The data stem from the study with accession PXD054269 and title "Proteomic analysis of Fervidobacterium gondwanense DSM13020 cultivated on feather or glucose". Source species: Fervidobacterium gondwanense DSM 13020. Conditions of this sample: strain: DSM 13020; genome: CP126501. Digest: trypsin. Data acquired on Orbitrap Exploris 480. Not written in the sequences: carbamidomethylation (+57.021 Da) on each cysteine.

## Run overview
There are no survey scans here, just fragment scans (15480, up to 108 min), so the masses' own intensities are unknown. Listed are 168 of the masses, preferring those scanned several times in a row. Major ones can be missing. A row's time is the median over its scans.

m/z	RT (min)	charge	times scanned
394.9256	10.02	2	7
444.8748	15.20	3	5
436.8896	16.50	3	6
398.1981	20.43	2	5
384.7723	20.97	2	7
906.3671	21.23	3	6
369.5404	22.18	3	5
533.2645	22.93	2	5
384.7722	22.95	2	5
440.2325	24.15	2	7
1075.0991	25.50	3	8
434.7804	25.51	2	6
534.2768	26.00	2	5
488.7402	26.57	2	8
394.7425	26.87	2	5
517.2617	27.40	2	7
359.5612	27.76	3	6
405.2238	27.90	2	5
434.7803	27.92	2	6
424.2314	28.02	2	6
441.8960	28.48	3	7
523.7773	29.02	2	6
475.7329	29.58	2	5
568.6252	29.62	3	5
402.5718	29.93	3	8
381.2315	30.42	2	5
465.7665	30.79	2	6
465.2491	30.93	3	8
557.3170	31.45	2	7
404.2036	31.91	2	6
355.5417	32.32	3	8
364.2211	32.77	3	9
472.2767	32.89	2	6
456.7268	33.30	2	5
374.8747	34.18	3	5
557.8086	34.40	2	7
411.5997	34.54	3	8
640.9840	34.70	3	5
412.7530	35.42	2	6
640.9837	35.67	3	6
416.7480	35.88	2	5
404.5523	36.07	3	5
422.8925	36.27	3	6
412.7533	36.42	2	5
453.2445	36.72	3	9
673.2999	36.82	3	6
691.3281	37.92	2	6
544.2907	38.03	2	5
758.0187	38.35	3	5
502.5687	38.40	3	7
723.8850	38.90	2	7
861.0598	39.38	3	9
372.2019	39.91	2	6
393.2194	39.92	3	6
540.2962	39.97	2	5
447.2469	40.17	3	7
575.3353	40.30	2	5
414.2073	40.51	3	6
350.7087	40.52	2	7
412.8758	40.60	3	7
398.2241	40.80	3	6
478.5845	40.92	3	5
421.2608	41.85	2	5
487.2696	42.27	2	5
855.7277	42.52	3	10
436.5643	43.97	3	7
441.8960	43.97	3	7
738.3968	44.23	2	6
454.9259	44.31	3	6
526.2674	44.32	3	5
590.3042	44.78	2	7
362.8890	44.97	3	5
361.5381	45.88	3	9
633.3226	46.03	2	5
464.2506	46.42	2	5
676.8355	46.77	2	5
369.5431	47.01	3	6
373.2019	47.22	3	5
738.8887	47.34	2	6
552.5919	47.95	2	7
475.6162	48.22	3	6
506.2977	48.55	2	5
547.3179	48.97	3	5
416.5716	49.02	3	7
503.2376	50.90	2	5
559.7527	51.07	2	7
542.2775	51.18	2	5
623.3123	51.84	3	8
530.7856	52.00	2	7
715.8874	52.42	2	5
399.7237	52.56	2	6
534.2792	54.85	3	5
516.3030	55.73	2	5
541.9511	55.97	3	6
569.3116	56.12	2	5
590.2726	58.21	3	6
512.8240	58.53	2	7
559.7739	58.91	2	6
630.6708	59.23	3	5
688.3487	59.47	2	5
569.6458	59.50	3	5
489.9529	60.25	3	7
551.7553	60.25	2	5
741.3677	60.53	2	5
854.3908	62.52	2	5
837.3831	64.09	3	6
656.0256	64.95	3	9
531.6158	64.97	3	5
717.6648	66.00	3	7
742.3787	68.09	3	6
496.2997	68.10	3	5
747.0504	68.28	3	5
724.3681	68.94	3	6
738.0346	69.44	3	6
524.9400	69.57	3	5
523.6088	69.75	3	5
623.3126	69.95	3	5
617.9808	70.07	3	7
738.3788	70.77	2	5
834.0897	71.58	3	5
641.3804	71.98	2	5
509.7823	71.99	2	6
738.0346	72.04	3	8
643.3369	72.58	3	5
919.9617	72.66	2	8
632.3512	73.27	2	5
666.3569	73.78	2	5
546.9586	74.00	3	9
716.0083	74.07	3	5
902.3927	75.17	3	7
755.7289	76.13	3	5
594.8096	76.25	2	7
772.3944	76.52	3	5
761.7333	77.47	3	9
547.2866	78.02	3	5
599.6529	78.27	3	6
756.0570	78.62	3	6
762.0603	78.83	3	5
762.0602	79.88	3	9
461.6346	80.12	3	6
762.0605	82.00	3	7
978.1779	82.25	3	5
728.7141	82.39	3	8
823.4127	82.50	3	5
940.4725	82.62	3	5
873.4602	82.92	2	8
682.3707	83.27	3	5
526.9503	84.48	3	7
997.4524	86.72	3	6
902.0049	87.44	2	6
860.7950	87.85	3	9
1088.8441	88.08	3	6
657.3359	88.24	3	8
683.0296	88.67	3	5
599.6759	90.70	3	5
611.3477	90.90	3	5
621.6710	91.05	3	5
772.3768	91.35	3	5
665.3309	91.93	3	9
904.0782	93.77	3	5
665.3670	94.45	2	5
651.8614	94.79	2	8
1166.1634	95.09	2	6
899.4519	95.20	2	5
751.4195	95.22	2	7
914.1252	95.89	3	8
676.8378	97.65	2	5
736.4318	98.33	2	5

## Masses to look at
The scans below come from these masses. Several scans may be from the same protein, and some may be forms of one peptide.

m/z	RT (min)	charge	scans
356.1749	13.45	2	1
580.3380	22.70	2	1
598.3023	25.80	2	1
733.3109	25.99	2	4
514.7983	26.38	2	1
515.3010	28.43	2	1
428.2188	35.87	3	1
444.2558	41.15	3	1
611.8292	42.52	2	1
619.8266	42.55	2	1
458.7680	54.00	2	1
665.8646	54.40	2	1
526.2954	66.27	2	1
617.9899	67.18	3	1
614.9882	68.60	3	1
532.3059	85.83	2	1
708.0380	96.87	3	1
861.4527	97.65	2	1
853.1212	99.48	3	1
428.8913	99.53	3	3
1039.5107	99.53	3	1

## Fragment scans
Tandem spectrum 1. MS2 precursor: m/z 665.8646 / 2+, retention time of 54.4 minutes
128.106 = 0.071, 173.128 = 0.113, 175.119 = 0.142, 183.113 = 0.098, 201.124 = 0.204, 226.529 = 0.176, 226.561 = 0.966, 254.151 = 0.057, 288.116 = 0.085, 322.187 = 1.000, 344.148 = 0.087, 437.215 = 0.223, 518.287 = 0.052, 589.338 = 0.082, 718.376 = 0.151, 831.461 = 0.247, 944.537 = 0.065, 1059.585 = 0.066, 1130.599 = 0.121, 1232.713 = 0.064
Candidate peptides: {"VTADIIEAGSNLK": "confident"}
From: D-3-phosphoglycerate dehydrogenase (SAMN02745226_00813, A0A1M7SE84)
Marked peaks:
128.106 = 0.071 <unknown>, 173.128 = 0.113 <a(2)>, 175.119 = 0.142 <unknown>, 183.113 = 0.098 <b(2)-H2O>, 201.124 = 0.204 <b(2)>, 226.529 = 0.176 <unknown>, 226.561 = 0.966 <unknown>, 254.151 = 0.057 <b(3)-H2O>, 288.116 = 0.085 <unknown>, 322.187 = 1.000 <unknown>, 344.148 = 0.087 <unknown>, 437.215 = 0.223 <unknown>, 518.287 = 0.052 <y(5)>, 589.338 = 0.082 <y(6)>, 718.376 = 0.151 <y(7)>, 831.461 = 0.247 <y(8)>, 944.537 = 0.065 <y(9)>, 1059.585 = 0.066 <y(10)>, 1130.599 = 0.121 <y(11)>, 1232.713 = 0.064 <unknown>

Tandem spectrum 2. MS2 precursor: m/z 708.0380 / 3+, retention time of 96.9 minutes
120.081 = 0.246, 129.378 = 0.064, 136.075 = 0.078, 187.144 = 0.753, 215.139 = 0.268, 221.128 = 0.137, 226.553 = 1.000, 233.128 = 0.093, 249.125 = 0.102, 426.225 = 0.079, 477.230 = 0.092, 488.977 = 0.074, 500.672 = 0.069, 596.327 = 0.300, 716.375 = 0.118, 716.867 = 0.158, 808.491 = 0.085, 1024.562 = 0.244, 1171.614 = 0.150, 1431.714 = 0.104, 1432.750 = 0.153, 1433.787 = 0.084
Candidate peptides: {"TLFTIDPYFSEVIGINHR": "fairly confident"}
From: 3-oxoacyl-[acyl-carrier-protein] synthase-3 (SAMN02745226_00636, A0A1M7S7Q4)
Marked peaks:
120.081 = 0.246 <F immonium>, 129.378 = 0.064 <unknown>, 136.075 = 0.078 <Y immonium>, 187.144 = 0.753 <a(2)>, 215.139 = 0.268 <b(2)>, 221.128 = 0.137 <FT-CO internal>, 226.553 = 1.000 <unknown>, 233.128 = 0.093 <unknown>, 249.125 = 0.102 <FT internal>, 426.225 = 0.079 <y(3)>, 477.230 = 0.092 <unknown>, 488.977 = 0.074 <unknown>, 500.672 = 0.069 <unknown>, 596.327 = 0.300 <y(5)>, 716.375 = 0.118 <y(12)^2>, 716.867 = 0.158 <unknown>, 808.491 = 0.085 <y(7)>, 1024.562 = 0.244 <y(9)>, 1171.614 = 0.150 <y(10)>, 1431.714 = 0.104 <y(12)>, 1432.750 = 0.153 <unknown>, 1433.787 = 0.084 <unknown>

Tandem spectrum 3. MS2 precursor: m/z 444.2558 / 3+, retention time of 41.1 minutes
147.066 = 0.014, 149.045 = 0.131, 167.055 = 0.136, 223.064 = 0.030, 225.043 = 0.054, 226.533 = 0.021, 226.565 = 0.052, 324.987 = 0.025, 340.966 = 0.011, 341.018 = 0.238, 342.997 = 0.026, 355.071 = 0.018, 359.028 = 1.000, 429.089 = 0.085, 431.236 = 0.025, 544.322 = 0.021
Candidate peptides: {"MKDSVIIINAAR": "tentative"}
From: D-3-phosphoglycerate dehydrogenase (SAMN02745226_00813, A0A1M7SE84), if the peptide is right
Marked peaks:
147.066 = 0.014 <unknown>, 149.045 = 0.131 <unknown>, 167.055 = 0.136 <unknown>, 223.064 = 0.030 <unknown>, 225.043 = 0.054 <unknown>, 226.533 = 0.021 <unknown>, 226.565 = 0.052 <unknown>, 324.987 = 0.025 <unknown>, 340.966 = 0.011 <unknown>, 341.018 = 0.238 <unknown>, 342.997 = 0.026 <unknown>, 355.071 = 0.018 <unknown>, 359.028 = 1.000 <unknown>, 429.089 = 0.085 <unknown>, 431.236 = 0.025 <y(4)>, 544.322 = 0.021 <y(5)>

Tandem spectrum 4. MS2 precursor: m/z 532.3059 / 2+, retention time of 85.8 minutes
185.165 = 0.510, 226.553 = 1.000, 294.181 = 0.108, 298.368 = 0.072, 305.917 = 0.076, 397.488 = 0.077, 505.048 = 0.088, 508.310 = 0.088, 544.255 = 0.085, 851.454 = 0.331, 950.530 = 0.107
Candidate peptides: {"IVDLDTLFK": "confident"}
From: D-3-phosphoglycerate dehydrogenase (SAMN02745226_00813, A0A1M7SE84)
Marked peaks:
185.165 = 0.510 <a(2)>, 226.553 = 1.000 <unknown>, 294.181 = 0.108 <y(2)>, 298.368 = 0.072 <unknown>, 305.917 = 0.076 <unknown>, 397.488 = 0.077 <unknown>, 505.048 = 0.088 <unknown>, 508.310 = 0.088 <y(4)>, 544.255 = 0.085 <unknown>, 851.454 = 0.331 <y(7)>, 950.530 = 0.107 <y(8)>

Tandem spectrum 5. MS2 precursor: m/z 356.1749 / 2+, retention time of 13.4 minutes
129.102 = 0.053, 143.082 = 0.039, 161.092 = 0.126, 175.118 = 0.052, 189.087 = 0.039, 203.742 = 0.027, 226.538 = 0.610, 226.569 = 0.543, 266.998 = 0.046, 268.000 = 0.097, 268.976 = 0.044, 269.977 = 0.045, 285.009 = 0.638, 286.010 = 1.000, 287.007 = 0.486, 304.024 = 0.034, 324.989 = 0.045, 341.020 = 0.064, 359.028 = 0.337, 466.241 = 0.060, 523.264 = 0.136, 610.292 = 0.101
Candidate peptides: {"TSGGSFR": "leaning"}
Marked peaks:
129.102 = 0.053 <unknown>, 143.082 = 0.039 <unknown>, 161.092 = 0.126 <a(2)>, 175.118 = 0.052 <y(1)>, 189.087 = 0.039 <b(2)>, 203.742 = 0.027 <unknown>, 226.538 = 0.610 <unknown>, 226.569 = 0.543 <unknown>, 266.998 = 0.046 <unknown>, 268.000 = 0.097 <unknown>, 268.976 = 0.044 <unknown>, 269.977 = 0.045 <unknown>, 285.009 = 0.638 <unknown>, 286.010 = 1.000 <unknown>, 287.007 = 0.486 <unknown>, 304.024 = 0.034 <unknown>, 324.989 = 0.045 <unknown>, 341.020 = 0.064 <unknown>, 359.028 = 0.337 <unknown>, 466.241 = 0.060 <y(4)>, 523.264 = 0.136 <y(5)>, 610.292 = 0.101 <y(6)>

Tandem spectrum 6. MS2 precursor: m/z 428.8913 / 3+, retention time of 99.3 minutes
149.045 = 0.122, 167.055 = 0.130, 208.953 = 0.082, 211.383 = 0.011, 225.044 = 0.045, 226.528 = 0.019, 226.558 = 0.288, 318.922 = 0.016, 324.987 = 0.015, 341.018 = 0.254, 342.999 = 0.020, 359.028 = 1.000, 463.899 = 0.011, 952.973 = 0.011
Candidate peptides: unknown

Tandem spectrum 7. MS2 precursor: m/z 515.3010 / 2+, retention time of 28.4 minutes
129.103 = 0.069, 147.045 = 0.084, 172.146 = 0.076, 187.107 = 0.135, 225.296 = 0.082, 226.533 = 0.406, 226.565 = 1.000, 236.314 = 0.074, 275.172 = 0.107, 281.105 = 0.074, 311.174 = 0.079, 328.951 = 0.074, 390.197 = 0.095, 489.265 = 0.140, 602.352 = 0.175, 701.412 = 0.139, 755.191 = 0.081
Candidate peptides: {"LSQVIVDQK": "confident"}
From: Peptide/nickel transport system substrate-binding protein (SAMN02745226_01486, A0A1M7T323)
Marked peaks:
129.103 = 0.069 <y(1)-H2O>, 147.045 = 0.084 <unknown>, 172.146 = 0.076 <unknown>, 187.107 = 0.135 <unknown>, 225.296 = 0.082 <unknown>, 226.533 = 0.406 <unknown>, 226.565 = 1.000 <unknown>, 236.314 = 0.074 <unknown>, 275.172 = 0.107 <y(2)>, 281.105 = 0.074 <unknown>, 311.174 = 0.079 <b(3)-H2O>, 328.951 = 0.074 <unknown>, 390.197 = 0.095 <y(3)>, 489.265 = 0.140 <y(4)>, 602.352 = 0.175 <y(5)>, 701.412 = 0.139 <y(6)>, 755.191 = 0.081 <unknown>

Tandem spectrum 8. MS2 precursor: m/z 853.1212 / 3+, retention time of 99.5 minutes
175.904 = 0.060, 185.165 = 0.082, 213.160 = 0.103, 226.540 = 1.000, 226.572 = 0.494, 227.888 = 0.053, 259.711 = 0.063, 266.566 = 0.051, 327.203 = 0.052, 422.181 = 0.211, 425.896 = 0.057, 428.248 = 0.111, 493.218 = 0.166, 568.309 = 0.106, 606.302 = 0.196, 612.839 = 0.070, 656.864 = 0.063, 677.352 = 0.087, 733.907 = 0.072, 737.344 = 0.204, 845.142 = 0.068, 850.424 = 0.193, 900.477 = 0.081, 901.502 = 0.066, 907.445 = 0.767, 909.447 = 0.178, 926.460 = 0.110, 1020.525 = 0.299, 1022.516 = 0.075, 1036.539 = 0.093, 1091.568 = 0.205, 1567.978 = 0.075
Candidate peptides: {"VINTPGANSISVAELAIGLMIACSR": "fairly confident"}
From: D-3-phosphoglycerate dehydrogenase (SAMN02745226_00813, A0A1M7SE84)
Marked peaks:
175.904 = 0.060 <unknown>, 185.165 = 0.082 <a(2)>, 213.160 = 0.103 <b(2)>, 226.540 = 1.000 <unknown>, 226.572 = 0.494 <unknown>, 227.888 = 0.053 <unknown>, 259.711 = 0.063 <unknown>, 266.566 = 0.051 <unknown>, 327.203 = 0.052 <b(3)>, 422.181 = 0.211 <y(3)>, 425.896 = 0.057 <unknown>, 428.248 = 0.111 <b(4)>, 493.218 = 0.166 <y(4)>, 568.309 = 0.106 <unknown>, 606.302 = 0.196 <y(5)>, 612.839 = 0.070 <unknown>, 656.864 = 0.063 <unknown>, 677.352 = 0.087 <unknown>, 733.907 = 0.072 <unknown>, 737.344 = 0.204 <y(6)>, 845.142 = 0.068 <unknown>, 850.424 = 0.193 <y(7)>, 900.477 = 0.081 <unknown>, 901.502 = 0.066 <unknown>, 907.445 = 0.767 <y(8)>, 909.447 = 0.178 <unknown>, 926.460 = 0.110 <unknown>, 1020.525 = 0.299 <y(9)>, 1022.516 = 0.075 <unknown>, 1036.539 = 0.093 <b(11)-H2O>, 1091.568 = 0.205 <y(10)>, 1567.978 = 0.075 <unknown>

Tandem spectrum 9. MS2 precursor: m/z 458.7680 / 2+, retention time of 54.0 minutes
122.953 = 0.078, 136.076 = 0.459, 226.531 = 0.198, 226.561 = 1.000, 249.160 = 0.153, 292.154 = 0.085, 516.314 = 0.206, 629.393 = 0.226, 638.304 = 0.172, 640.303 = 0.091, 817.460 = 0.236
Candidate peptides: {"VGMLLVER": "fairly confident"}
From: D-3-phosphoglycerate dehydrogenase (SAMN02745226_00813, A0A1M7SE84)
Marked peaks:
122.953 = 0.078 <unknown>, 136.076 = 0.459 <unknown>, 226.531 = 0.198 <unknown>, 226.561 = 1.000 <unknown>, 249.160 = 0.153 <unknown>, 292.154 = 0.085 <unknown>, 516.314 = 0.206 <y(4)>, 629.393 = 0.226 <y(5)>, 638.304 = 0.172 <unknown>, 640.303 = 0.091 <unknown>, 817.460 = 0.236 <y(7)>

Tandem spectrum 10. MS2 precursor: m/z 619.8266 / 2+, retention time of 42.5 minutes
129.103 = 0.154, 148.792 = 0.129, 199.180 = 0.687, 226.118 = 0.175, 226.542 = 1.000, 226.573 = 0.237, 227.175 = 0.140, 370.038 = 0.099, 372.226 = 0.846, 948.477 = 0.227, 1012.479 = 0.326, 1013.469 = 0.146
Candidate peptides: {"IISSGM[Oxidation]YVPQK": "tentative"}
From: 3-oxoacyl-[acyl-carrier-protein] synthase-3 (SAMN02745226_00636, A0A1M7S7Q4), if the peptide is right
Marked peaks:
129.103 = 0.154 <y(1)-H2O>, 148.792 = 0.129 <unknown>, 199.180 = 0.687 <a(2)>, 226.118 = 0.175 <PQ internal>, 226.542 = 1.000 <unknown>, 226.573 = 0.237 <unknown>, 227.175 = 0.140 <b(2)>, 370.038 = 0.099 <unknown>, 372.226 = 0.846 <y(3)>, 948.477 = 0.227 <y(9)-CH4SO>, 1012.479 = 0.326 <y(9)>, 1013.469 = 0.146 <unknown>

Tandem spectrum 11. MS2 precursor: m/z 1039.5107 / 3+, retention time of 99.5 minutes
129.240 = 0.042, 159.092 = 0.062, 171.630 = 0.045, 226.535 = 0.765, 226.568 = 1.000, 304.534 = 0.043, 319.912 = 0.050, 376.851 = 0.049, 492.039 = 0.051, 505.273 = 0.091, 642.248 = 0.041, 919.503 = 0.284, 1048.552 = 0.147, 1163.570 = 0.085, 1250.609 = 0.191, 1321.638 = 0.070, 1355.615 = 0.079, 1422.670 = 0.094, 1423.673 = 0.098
Candidate peptides: {"YSWEALFSDGAGALILTASDEPGFIGSVSR": "fairly confident"}
From: 3-oxoacyl-[acyl-carrier-protein] synthase-3 (SAMN02745226_00636, A0A1M7S7Q4)
Marked peaks:
129.240 = 0.042 <unknown>, 159.092 = 0.062 <W immonium>, 171.630 = 0.045 <unknown>, 226.535 = 0.765 <unknown>, 226.568 = 1.000 <unknown>, 304.534 = 0.043 <unknown>, 319.912 = 0.050 <unknown>, 376.851 = 0.049 <unknown>, 492.039 = 0.051 <unknown>, 505.273 = 0.091 <y(5)>, 642.248 = 0.041 <unknown>, 919.503 = 0.284 <y(9)>, 1048.552 = 0.147 <y(10)>, 1163.570 = 0.085 <y(11)>, 1250.609 = 0.191 <y(12)>, 1321.638 = 0.070 <y(13)>, 1355.615 = 0.079 <b(13)>, 1422.670 = 0.094 <y(14)>, 1423.673 = 0.098 <y(14) M+1>

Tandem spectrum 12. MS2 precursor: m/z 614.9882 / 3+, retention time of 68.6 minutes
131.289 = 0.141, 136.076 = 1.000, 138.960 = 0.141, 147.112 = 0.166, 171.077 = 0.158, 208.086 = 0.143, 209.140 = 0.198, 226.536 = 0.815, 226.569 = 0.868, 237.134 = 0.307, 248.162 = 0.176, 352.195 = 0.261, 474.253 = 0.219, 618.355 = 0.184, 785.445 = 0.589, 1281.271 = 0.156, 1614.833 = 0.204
Candidate peptides: {"ESDYITIHVPLTPETK": "fairly confident"}
From: D-3-phosphoglycerate dehydrogenase (SAMN02745226_00813, A0A1M7SE84)
Marked peaks:
131.289 = 0.141 <unknown>, 136.076 = 1.000 <Y immonium>, 138.960 = 0.141 <unknown>, 147.112 = 0.166 <y(1)>, 171.077 = 0.158 <unknown>, 208.086 = 0.143 <unknown>, 209.140 = 0.198 <HV-CO internal>, 226.536 = 0.815 <unknown>, 226.569 = 0.868 <unknown>, 237.134 = 0.307 <HV internal>, 248.162 = 0.176 <y(2)>, 352.195 = 0.261 <unknown>, 474.253 = 0.219 <y(4)>, 618.355 = 0.184 <y(11)^2>, 785.445 = 0.589 <y(7)>, 1281.271 = 0.156 <unknown>, 1614.833 = 0.204 <unknown>

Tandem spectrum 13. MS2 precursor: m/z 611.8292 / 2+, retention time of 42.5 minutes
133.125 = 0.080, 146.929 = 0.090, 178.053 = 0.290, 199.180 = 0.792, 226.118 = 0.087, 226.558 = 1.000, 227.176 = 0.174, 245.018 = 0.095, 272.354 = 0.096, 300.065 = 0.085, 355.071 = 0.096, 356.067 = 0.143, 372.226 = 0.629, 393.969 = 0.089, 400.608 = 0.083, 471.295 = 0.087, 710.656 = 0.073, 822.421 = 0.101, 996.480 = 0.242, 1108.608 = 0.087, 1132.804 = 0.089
Candidate peptides: {"IISSGMYVPQK": "fairly confident"}
From: 3-oxoacyl-[acyl-carrier-protein] synthase-3 (SAMN02745226_00636, A0A1M7S7Q4)
Marked peaks:
133.125 = 0.080 <unknown>, 146.929 = 0.090 <unknown>, 178.053 = 0.290 <unknown>, 199.180 = 0.792 <a(2)>, 226.118 = 0.087 <PQ internal>, 226.558 = 1.000 <unknown>, 227.176 = 0.174 <b(2)>, 245.018 = 0.095 <unknown>, 272.354 = 0.096 <unknown>, 300.065 = 0.085 <unknown>, 355.071 = 0.096 <unknown>, 356.067 = 0.143 <unknown>, 372.226 = 0.629 <y(3)>, 393.969 = 0.089 <unknown>, 400.608 = 0.083 <unknown>, 471.295 = 0.087 <y(4)>, 710.656 = 0.073 <unknown>, 822.421 = 0.101 <y(7)>, 996.480 = 0.242 <y(9)>, 1108.608 = 0.087 <unknown>, 1132.804 = 0.089 <unknown>

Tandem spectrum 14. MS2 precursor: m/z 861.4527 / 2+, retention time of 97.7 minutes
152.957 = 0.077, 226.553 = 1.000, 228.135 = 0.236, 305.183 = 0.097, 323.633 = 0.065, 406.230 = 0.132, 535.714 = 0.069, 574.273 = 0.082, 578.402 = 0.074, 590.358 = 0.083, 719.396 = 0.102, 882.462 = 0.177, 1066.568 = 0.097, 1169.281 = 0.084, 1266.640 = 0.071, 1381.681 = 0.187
Candidate peptides: {"GGIIDEAALYEALTTGK": "confident"}
From: D-3-phosphoglycerate dehydrogenase (SAMN02745226_00813, A0A1M7SE84)
Marked peaks:
152.957 = 0.077 <unknown>, 226.553 = 1.000 <unknown>, 228.135 = 0.236 <b(3)>, 305.183 = 0.097 <y(3)>, 323.633 = 0.065 <unknown>, 406.230 = 0.132 <y(4)>, 535.714 = 0.069 <unknown>, 574.273 = 0.082 <unknown>, 578.402 = 0.074 <unknown>, 590.358 = 0.083 <y(6)>, 719.396 = 0.102 <y(7)>, 882.462 = 0.177 <y(8)>, 1066.568 = 0.097 <y(10)>, 1169.281 = 0.084 <unknown>, 1266.640 = 0.071 <y(12)>, 1381.681 = 0.187 <y(13)>

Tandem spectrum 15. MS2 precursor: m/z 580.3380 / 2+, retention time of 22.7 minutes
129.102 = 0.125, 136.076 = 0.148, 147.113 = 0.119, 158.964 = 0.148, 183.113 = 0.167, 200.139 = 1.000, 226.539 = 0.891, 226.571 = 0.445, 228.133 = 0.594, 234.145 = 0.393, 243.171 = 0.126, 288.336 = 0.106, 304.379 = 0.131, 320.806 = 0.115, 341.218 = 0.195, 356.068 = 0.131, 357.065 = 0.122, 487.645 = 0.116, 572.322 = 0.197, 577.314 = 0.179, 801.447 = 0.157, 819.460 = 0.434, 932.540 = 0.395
Candidate peptides: {"NLINKETISK": "confident"}
From: D-3-phosphoglycerate dehydrogenase (SAMN02745226_00813, A0A1M7SE84)
Marked peaks:
129.102 = 0.125 <y(1)-H2O>, 136.076 = 0.148 <unknown>, 147.113 = 0.119 <y(1)>, 158.964 = 0.148 <unknown>, 183.113 = 0.167 <unknown>, 200.139 = 1.000 <a(2)>, 226.539 = 0.891 <unknown>, 226.571 = 0.445 <unknown>, 228.133 = 0.594 <b(2)>, 234.145 = 0.393 <y(2)>, 243.171 = 0.126 <unknown>, 288.336 = 0.106 <unknown>, 304.379 = 0.131 <unknown>, 320.806 = 0.115 <unknown>, 341.218 = 0.195 <b(3)>, 356.068 = 0.131 <unknown>, 357.065 = 0.122 <unknown>, 487.645 = 0.116 <unknown>, 572.322 = 0.197 <unknown>, 577.314 = 0.179 <y(5)>, 801.447 = 0.157 <y(7)-H2O>, 819.460 = 0.434 <y(7)>, 932.540 = 0.395 <y(8)>

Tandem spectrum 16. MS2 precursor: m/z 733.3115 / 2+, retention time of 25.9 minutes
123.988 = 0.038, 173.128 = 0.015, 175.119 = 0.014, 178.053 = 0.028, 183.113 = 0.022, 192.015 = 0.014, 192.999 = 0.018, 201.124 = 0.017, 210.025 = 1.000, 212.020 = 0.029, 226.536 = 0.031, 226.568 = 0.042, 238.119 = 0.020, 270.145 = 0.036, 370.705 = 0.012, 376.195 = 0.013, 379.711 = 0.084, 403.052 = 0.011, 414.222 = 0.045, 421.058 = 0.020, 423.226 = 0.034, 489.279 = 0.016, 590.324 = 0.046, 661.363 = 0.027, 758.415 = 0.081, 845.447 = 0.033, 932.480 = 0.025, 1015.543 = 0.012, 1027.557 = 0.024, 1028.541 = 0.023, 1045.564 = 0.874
Candidate peptides: no peptide assigned

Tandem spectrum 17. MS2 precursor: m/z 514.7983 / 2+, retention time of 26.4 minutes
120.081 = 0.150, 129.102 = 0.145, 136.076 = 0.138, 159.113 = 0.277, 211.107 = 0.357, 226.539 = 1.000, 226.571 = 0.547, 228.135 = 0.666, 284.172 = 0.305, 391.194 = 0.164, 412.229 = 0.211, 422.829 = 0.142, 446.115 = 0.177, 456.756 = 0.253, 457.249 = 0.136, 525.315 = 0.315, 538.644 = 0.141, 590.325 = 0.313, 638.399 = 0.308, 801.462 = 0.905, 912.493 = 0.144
Candidate peptides: {"VQYLIGAHK": "confident"}
From: 3-oxoacyl-[acyl-carrier-protein] synthase-3 (SAMN02745226_00636, A0A1M7S7Q4)
Marked peaks:
120.081 = 0.150 <unknown>, 129.102 = 0.145 <y(1)-H2O>, 136.076 = 0.138 <Y immonium>, 159.113 = 0.277 <unknown>, 211.107 = 0.357 <b(2)-NH3>, 226.539 = 1.000 <unknown>, 226.571 = 0.547 <unknown>, 228.135 = 0.666 <b(2)>, 284.172 = 0.305 <y(2)>, 391.194 = 0.164 <b(3)>, 412.229 = 0.211 <y(4)>, 422.829 = 0.142 <unknown>, 446.115 = 0.177 <unknown>, 456.756 = 0.253 <y(8)-NH3^2>, 457.249 = 0.136 <unknown>, 525.315 = 0.315 <y(5)>, 538.644 = 0.141 <unknown>, 590.325 = 0.313 <unknown>, 638.399 = 0.308 <y(6)>, 801.462 = 0.905 <y(7)>, 912.493 = 0.144 <y(8)-NH3>

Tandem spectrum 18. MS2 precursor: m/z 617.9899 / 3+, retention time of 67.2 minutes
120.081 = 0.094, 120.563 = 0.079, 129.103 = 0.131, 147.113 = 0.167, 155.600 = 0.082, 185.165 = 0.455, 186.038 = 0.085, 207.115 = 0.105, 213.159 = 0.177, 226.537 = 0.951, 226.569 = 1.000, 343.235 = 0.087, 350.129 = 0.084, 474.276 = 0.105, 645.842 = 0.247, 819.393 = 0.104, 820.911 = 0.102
Candidate peptides: {"VLAYDPFVKETDMPVK": "fairly confident"}
From: D-3-phosphoglycerate dehydrogenase (SAMN02745226_00813, A0A1M7SE84)
Marked peaks:
120.081 = 0.094 <F immonium>, 120.563 = 0.079 <unknown>, 129.103 = 0.131 <y(1)-H2O>, 147.113 = 0.167 <y(1)>, 155.600 = 0.082 <unknown>, 185.165 = 0.455 <a(2)>, 186.038 = 0.085 <unknown>, 207.115 = 0.105 <unknown>, 213.159 = 0.177 <b(2)>, 226.537 = 0.951 <unknown>, 226.569 = 1.000 <unknown>, 343.235 = 0.087 <y(3)>, 350.129 = 0.084 <unknown>, 474.276 = 0.105 <y(4)>, 645.842 = 0.247 <y(11)^2>, 819.393 = 0.104 <y(7)>, 820.911 = 0.102 <unknown>

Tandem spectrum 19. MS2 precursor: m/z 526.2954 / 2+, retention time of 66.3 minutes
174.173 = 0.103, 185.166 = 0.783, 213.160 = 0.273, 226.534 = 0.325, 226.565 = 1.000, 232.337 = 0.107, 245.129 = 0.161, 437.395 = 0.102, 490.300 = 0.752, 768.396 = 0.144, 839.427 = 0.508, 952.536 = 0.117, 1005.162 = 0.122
Candidate peptides: {"VLAYDPFVK": "fairly confident"}
From: D-3-phosphoglycerate dehydrogenase (SAMN02745226_00813, A0A1M7SE84)
Marked peaks:
174.173 = 0.103 <unknown>, 185.166 = 0.783 <a(2)>, 213.160 = 0.273 <b(2)>, 226.534 = 0.325 <unknown>, 226.565 = 1.000 <unknown>, 232.337 = 0.107 <unknown>, 245.129 = 0.161 <PF internal>, 437.395 = 0.102 <unknown>, 490.300 = 0.752 <y(4)>, 768.396 = 0.144 <y(6)>, 839.427 = 0.508 <y(7)>, 952.536 = 0.117 <unknown>, 1005.162 = 0.122 <unknown>

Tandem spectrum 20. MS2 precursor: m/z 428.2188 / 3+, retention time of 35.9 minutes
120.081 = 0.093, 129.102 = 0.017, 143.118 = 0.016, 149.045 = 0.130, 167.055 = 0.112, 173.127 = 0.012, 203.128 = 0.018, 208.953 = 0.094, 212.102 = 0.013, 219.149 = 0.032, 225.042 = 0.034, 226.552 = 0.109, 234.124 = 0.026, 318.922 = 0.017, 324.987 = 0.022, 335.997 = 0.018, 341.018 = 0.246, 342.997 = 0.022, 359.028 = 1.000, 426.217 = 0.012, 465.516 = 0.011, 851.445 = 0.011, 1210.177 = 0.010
Candidate peptides: no reliable match

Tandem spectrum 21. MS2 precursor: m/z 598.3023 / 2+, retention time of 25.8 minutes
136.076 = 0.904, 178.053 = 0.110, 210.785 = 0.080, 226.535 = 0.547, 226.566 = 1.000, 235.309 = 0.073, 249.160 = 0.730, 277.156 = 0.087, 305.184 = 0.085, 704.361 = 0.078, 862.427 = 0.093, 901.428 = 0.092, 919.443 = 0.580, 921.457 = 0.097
Candidate peptides: {"LYGGTGNDIASK": "fairly confident"}
From: Fibronectin type-III domain-containing protein (SAMN02745226_00399, A0A1M7S0G3)
Marked peaks:
136.076 = 0.904 <Y immonium>, 178.053 = 0.110 <unknown>, 210.785 = 0.080 <unknown>, 226.535 = 0.547 <unknown>, 226.566 = 1.000 <unknown>, 235.309 = 0.073 <unknown>, 249.160 = 0.730 <a(2)>, 277.156 = 0.087 <b(2)>, 305.184 = 0.085 <y(3)>, 704.361 = 0.078 <y(7)>, 862.427 = 0.093 <y(9)>, 901.428 = 0.092 <y(10)-H2O>, 919.443 = 0.580 <y(10)>, 921.457 = 0.097 <unknown>

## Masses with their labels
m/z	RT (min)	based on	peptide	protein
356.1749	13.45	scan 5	TSGGSFR (uncertain)	-
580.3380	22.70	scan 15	NLINKETISK	D-3-phosphoglycerate dehydrogenase (A0A1M7SE84)
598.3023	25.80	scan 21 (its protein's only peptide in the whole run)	LYGGTGNDIASK	Fibronectin type-III domain-containing protein (A0A1M7S0G3) (rests on one peptide)
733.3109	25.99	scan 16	unassigned	-
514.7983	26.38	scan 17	VQYLIGAHK	3-oxoacyl-[acyl-carrier-protein] synthase-3 (A0A1M7S7Q4)
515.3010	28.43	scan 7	LSQVIVDQK	Peptide/nickel transport system substrate-binding protein (A0A1M7T323)
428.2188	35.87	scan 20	unassigned	-
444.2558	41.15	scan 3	MKDSVIIINAAR (uncertain)	D-3-phosphoglycerate dehydrogenase (A0A1M7SE84), if the peptide is right
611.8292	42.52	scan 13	IISSGMYVPQK	3-oxoacyl-[acyl-carrier-protein] synthase-3 (A0A1M7S7Q4)
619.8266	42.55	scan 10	IISSGM[Oxidation]YVPQK (uncertain)	3-oxoacyl-[acyl-carrier-protein] synthase-3 (A0A1M7S7Q4), if the peptide is right
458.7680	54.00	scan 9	VGMLLVER	D-3-phosphoglycerate dehydrogenase (A0A1M7SE84)
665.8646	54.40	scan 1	VTADIIEAGSNLK	D-3-phosphoglycerate dehydrogenase (A0A1M7SE84)
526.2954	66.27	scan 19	VLAYDPFVK	D-3-phosphoglycerate dehydrogenase (A0A1M7SE84)
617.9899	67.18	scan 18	VLAYDPFVKETDMPVK	D-3-phosphoglycerate dehydrogenase (A0A1M7SE84)
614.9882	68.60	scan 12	ESDYITIHVPLTPETK	D-3-phosphoglycerate dehydrogenase (A0A1M7SE84)
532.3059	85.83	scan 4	IVDLDTLFK	D-3-phosphoglycerate dehydrogenase (A0A1M7SE84)
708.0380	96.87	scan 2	TLFTIDPYFSEVIGINHR	3-oxoacyl-[acyl-carrier-protein] synthase-3 (A0A1M7S7Q4)
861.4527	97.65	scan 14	GGIIDEAALYEALTTGK	D-3-phosphoglycerate dehydrogenase (A0A1M7SE84)
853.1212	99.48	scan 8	VINTPGANSISVAELAIGLMIACSR	D-3-phosphoglycerate dehydrogenase (A0A1M7SE84)
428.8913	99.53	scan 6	unassigned	-
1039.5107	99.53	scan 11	YSWEALFSDGAGALILTASDEPGFIGSVSR	3-oxoacyl-[acyl-carrier-protein] synthase-3 (A0A1M7S7Q4)

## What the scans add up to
- Scans 1, 4, 8, 9, 12, 14, 15, 18 and 19: 9 peptides of D-3-phosphoglycerate dehydrogenase (SAMN02745226_00813, A0A1M7SE84). These scans cover residues 53-65, 89-113, 165-215, 228-244 and 289-296 of its 303 residues. Scan 3 may belong here too.
- Scans 2, 11, 13 and 17: 4 peptides of 3-oxoacyl-[acyl-carrier-protein] synthase-3 (SAMN02745226_00636, A0A1M7S7Q4). These scans cover residues 6-16, 27-44, 96-104 and 154-183 of its 327 residues. Scan 10 may belong here too.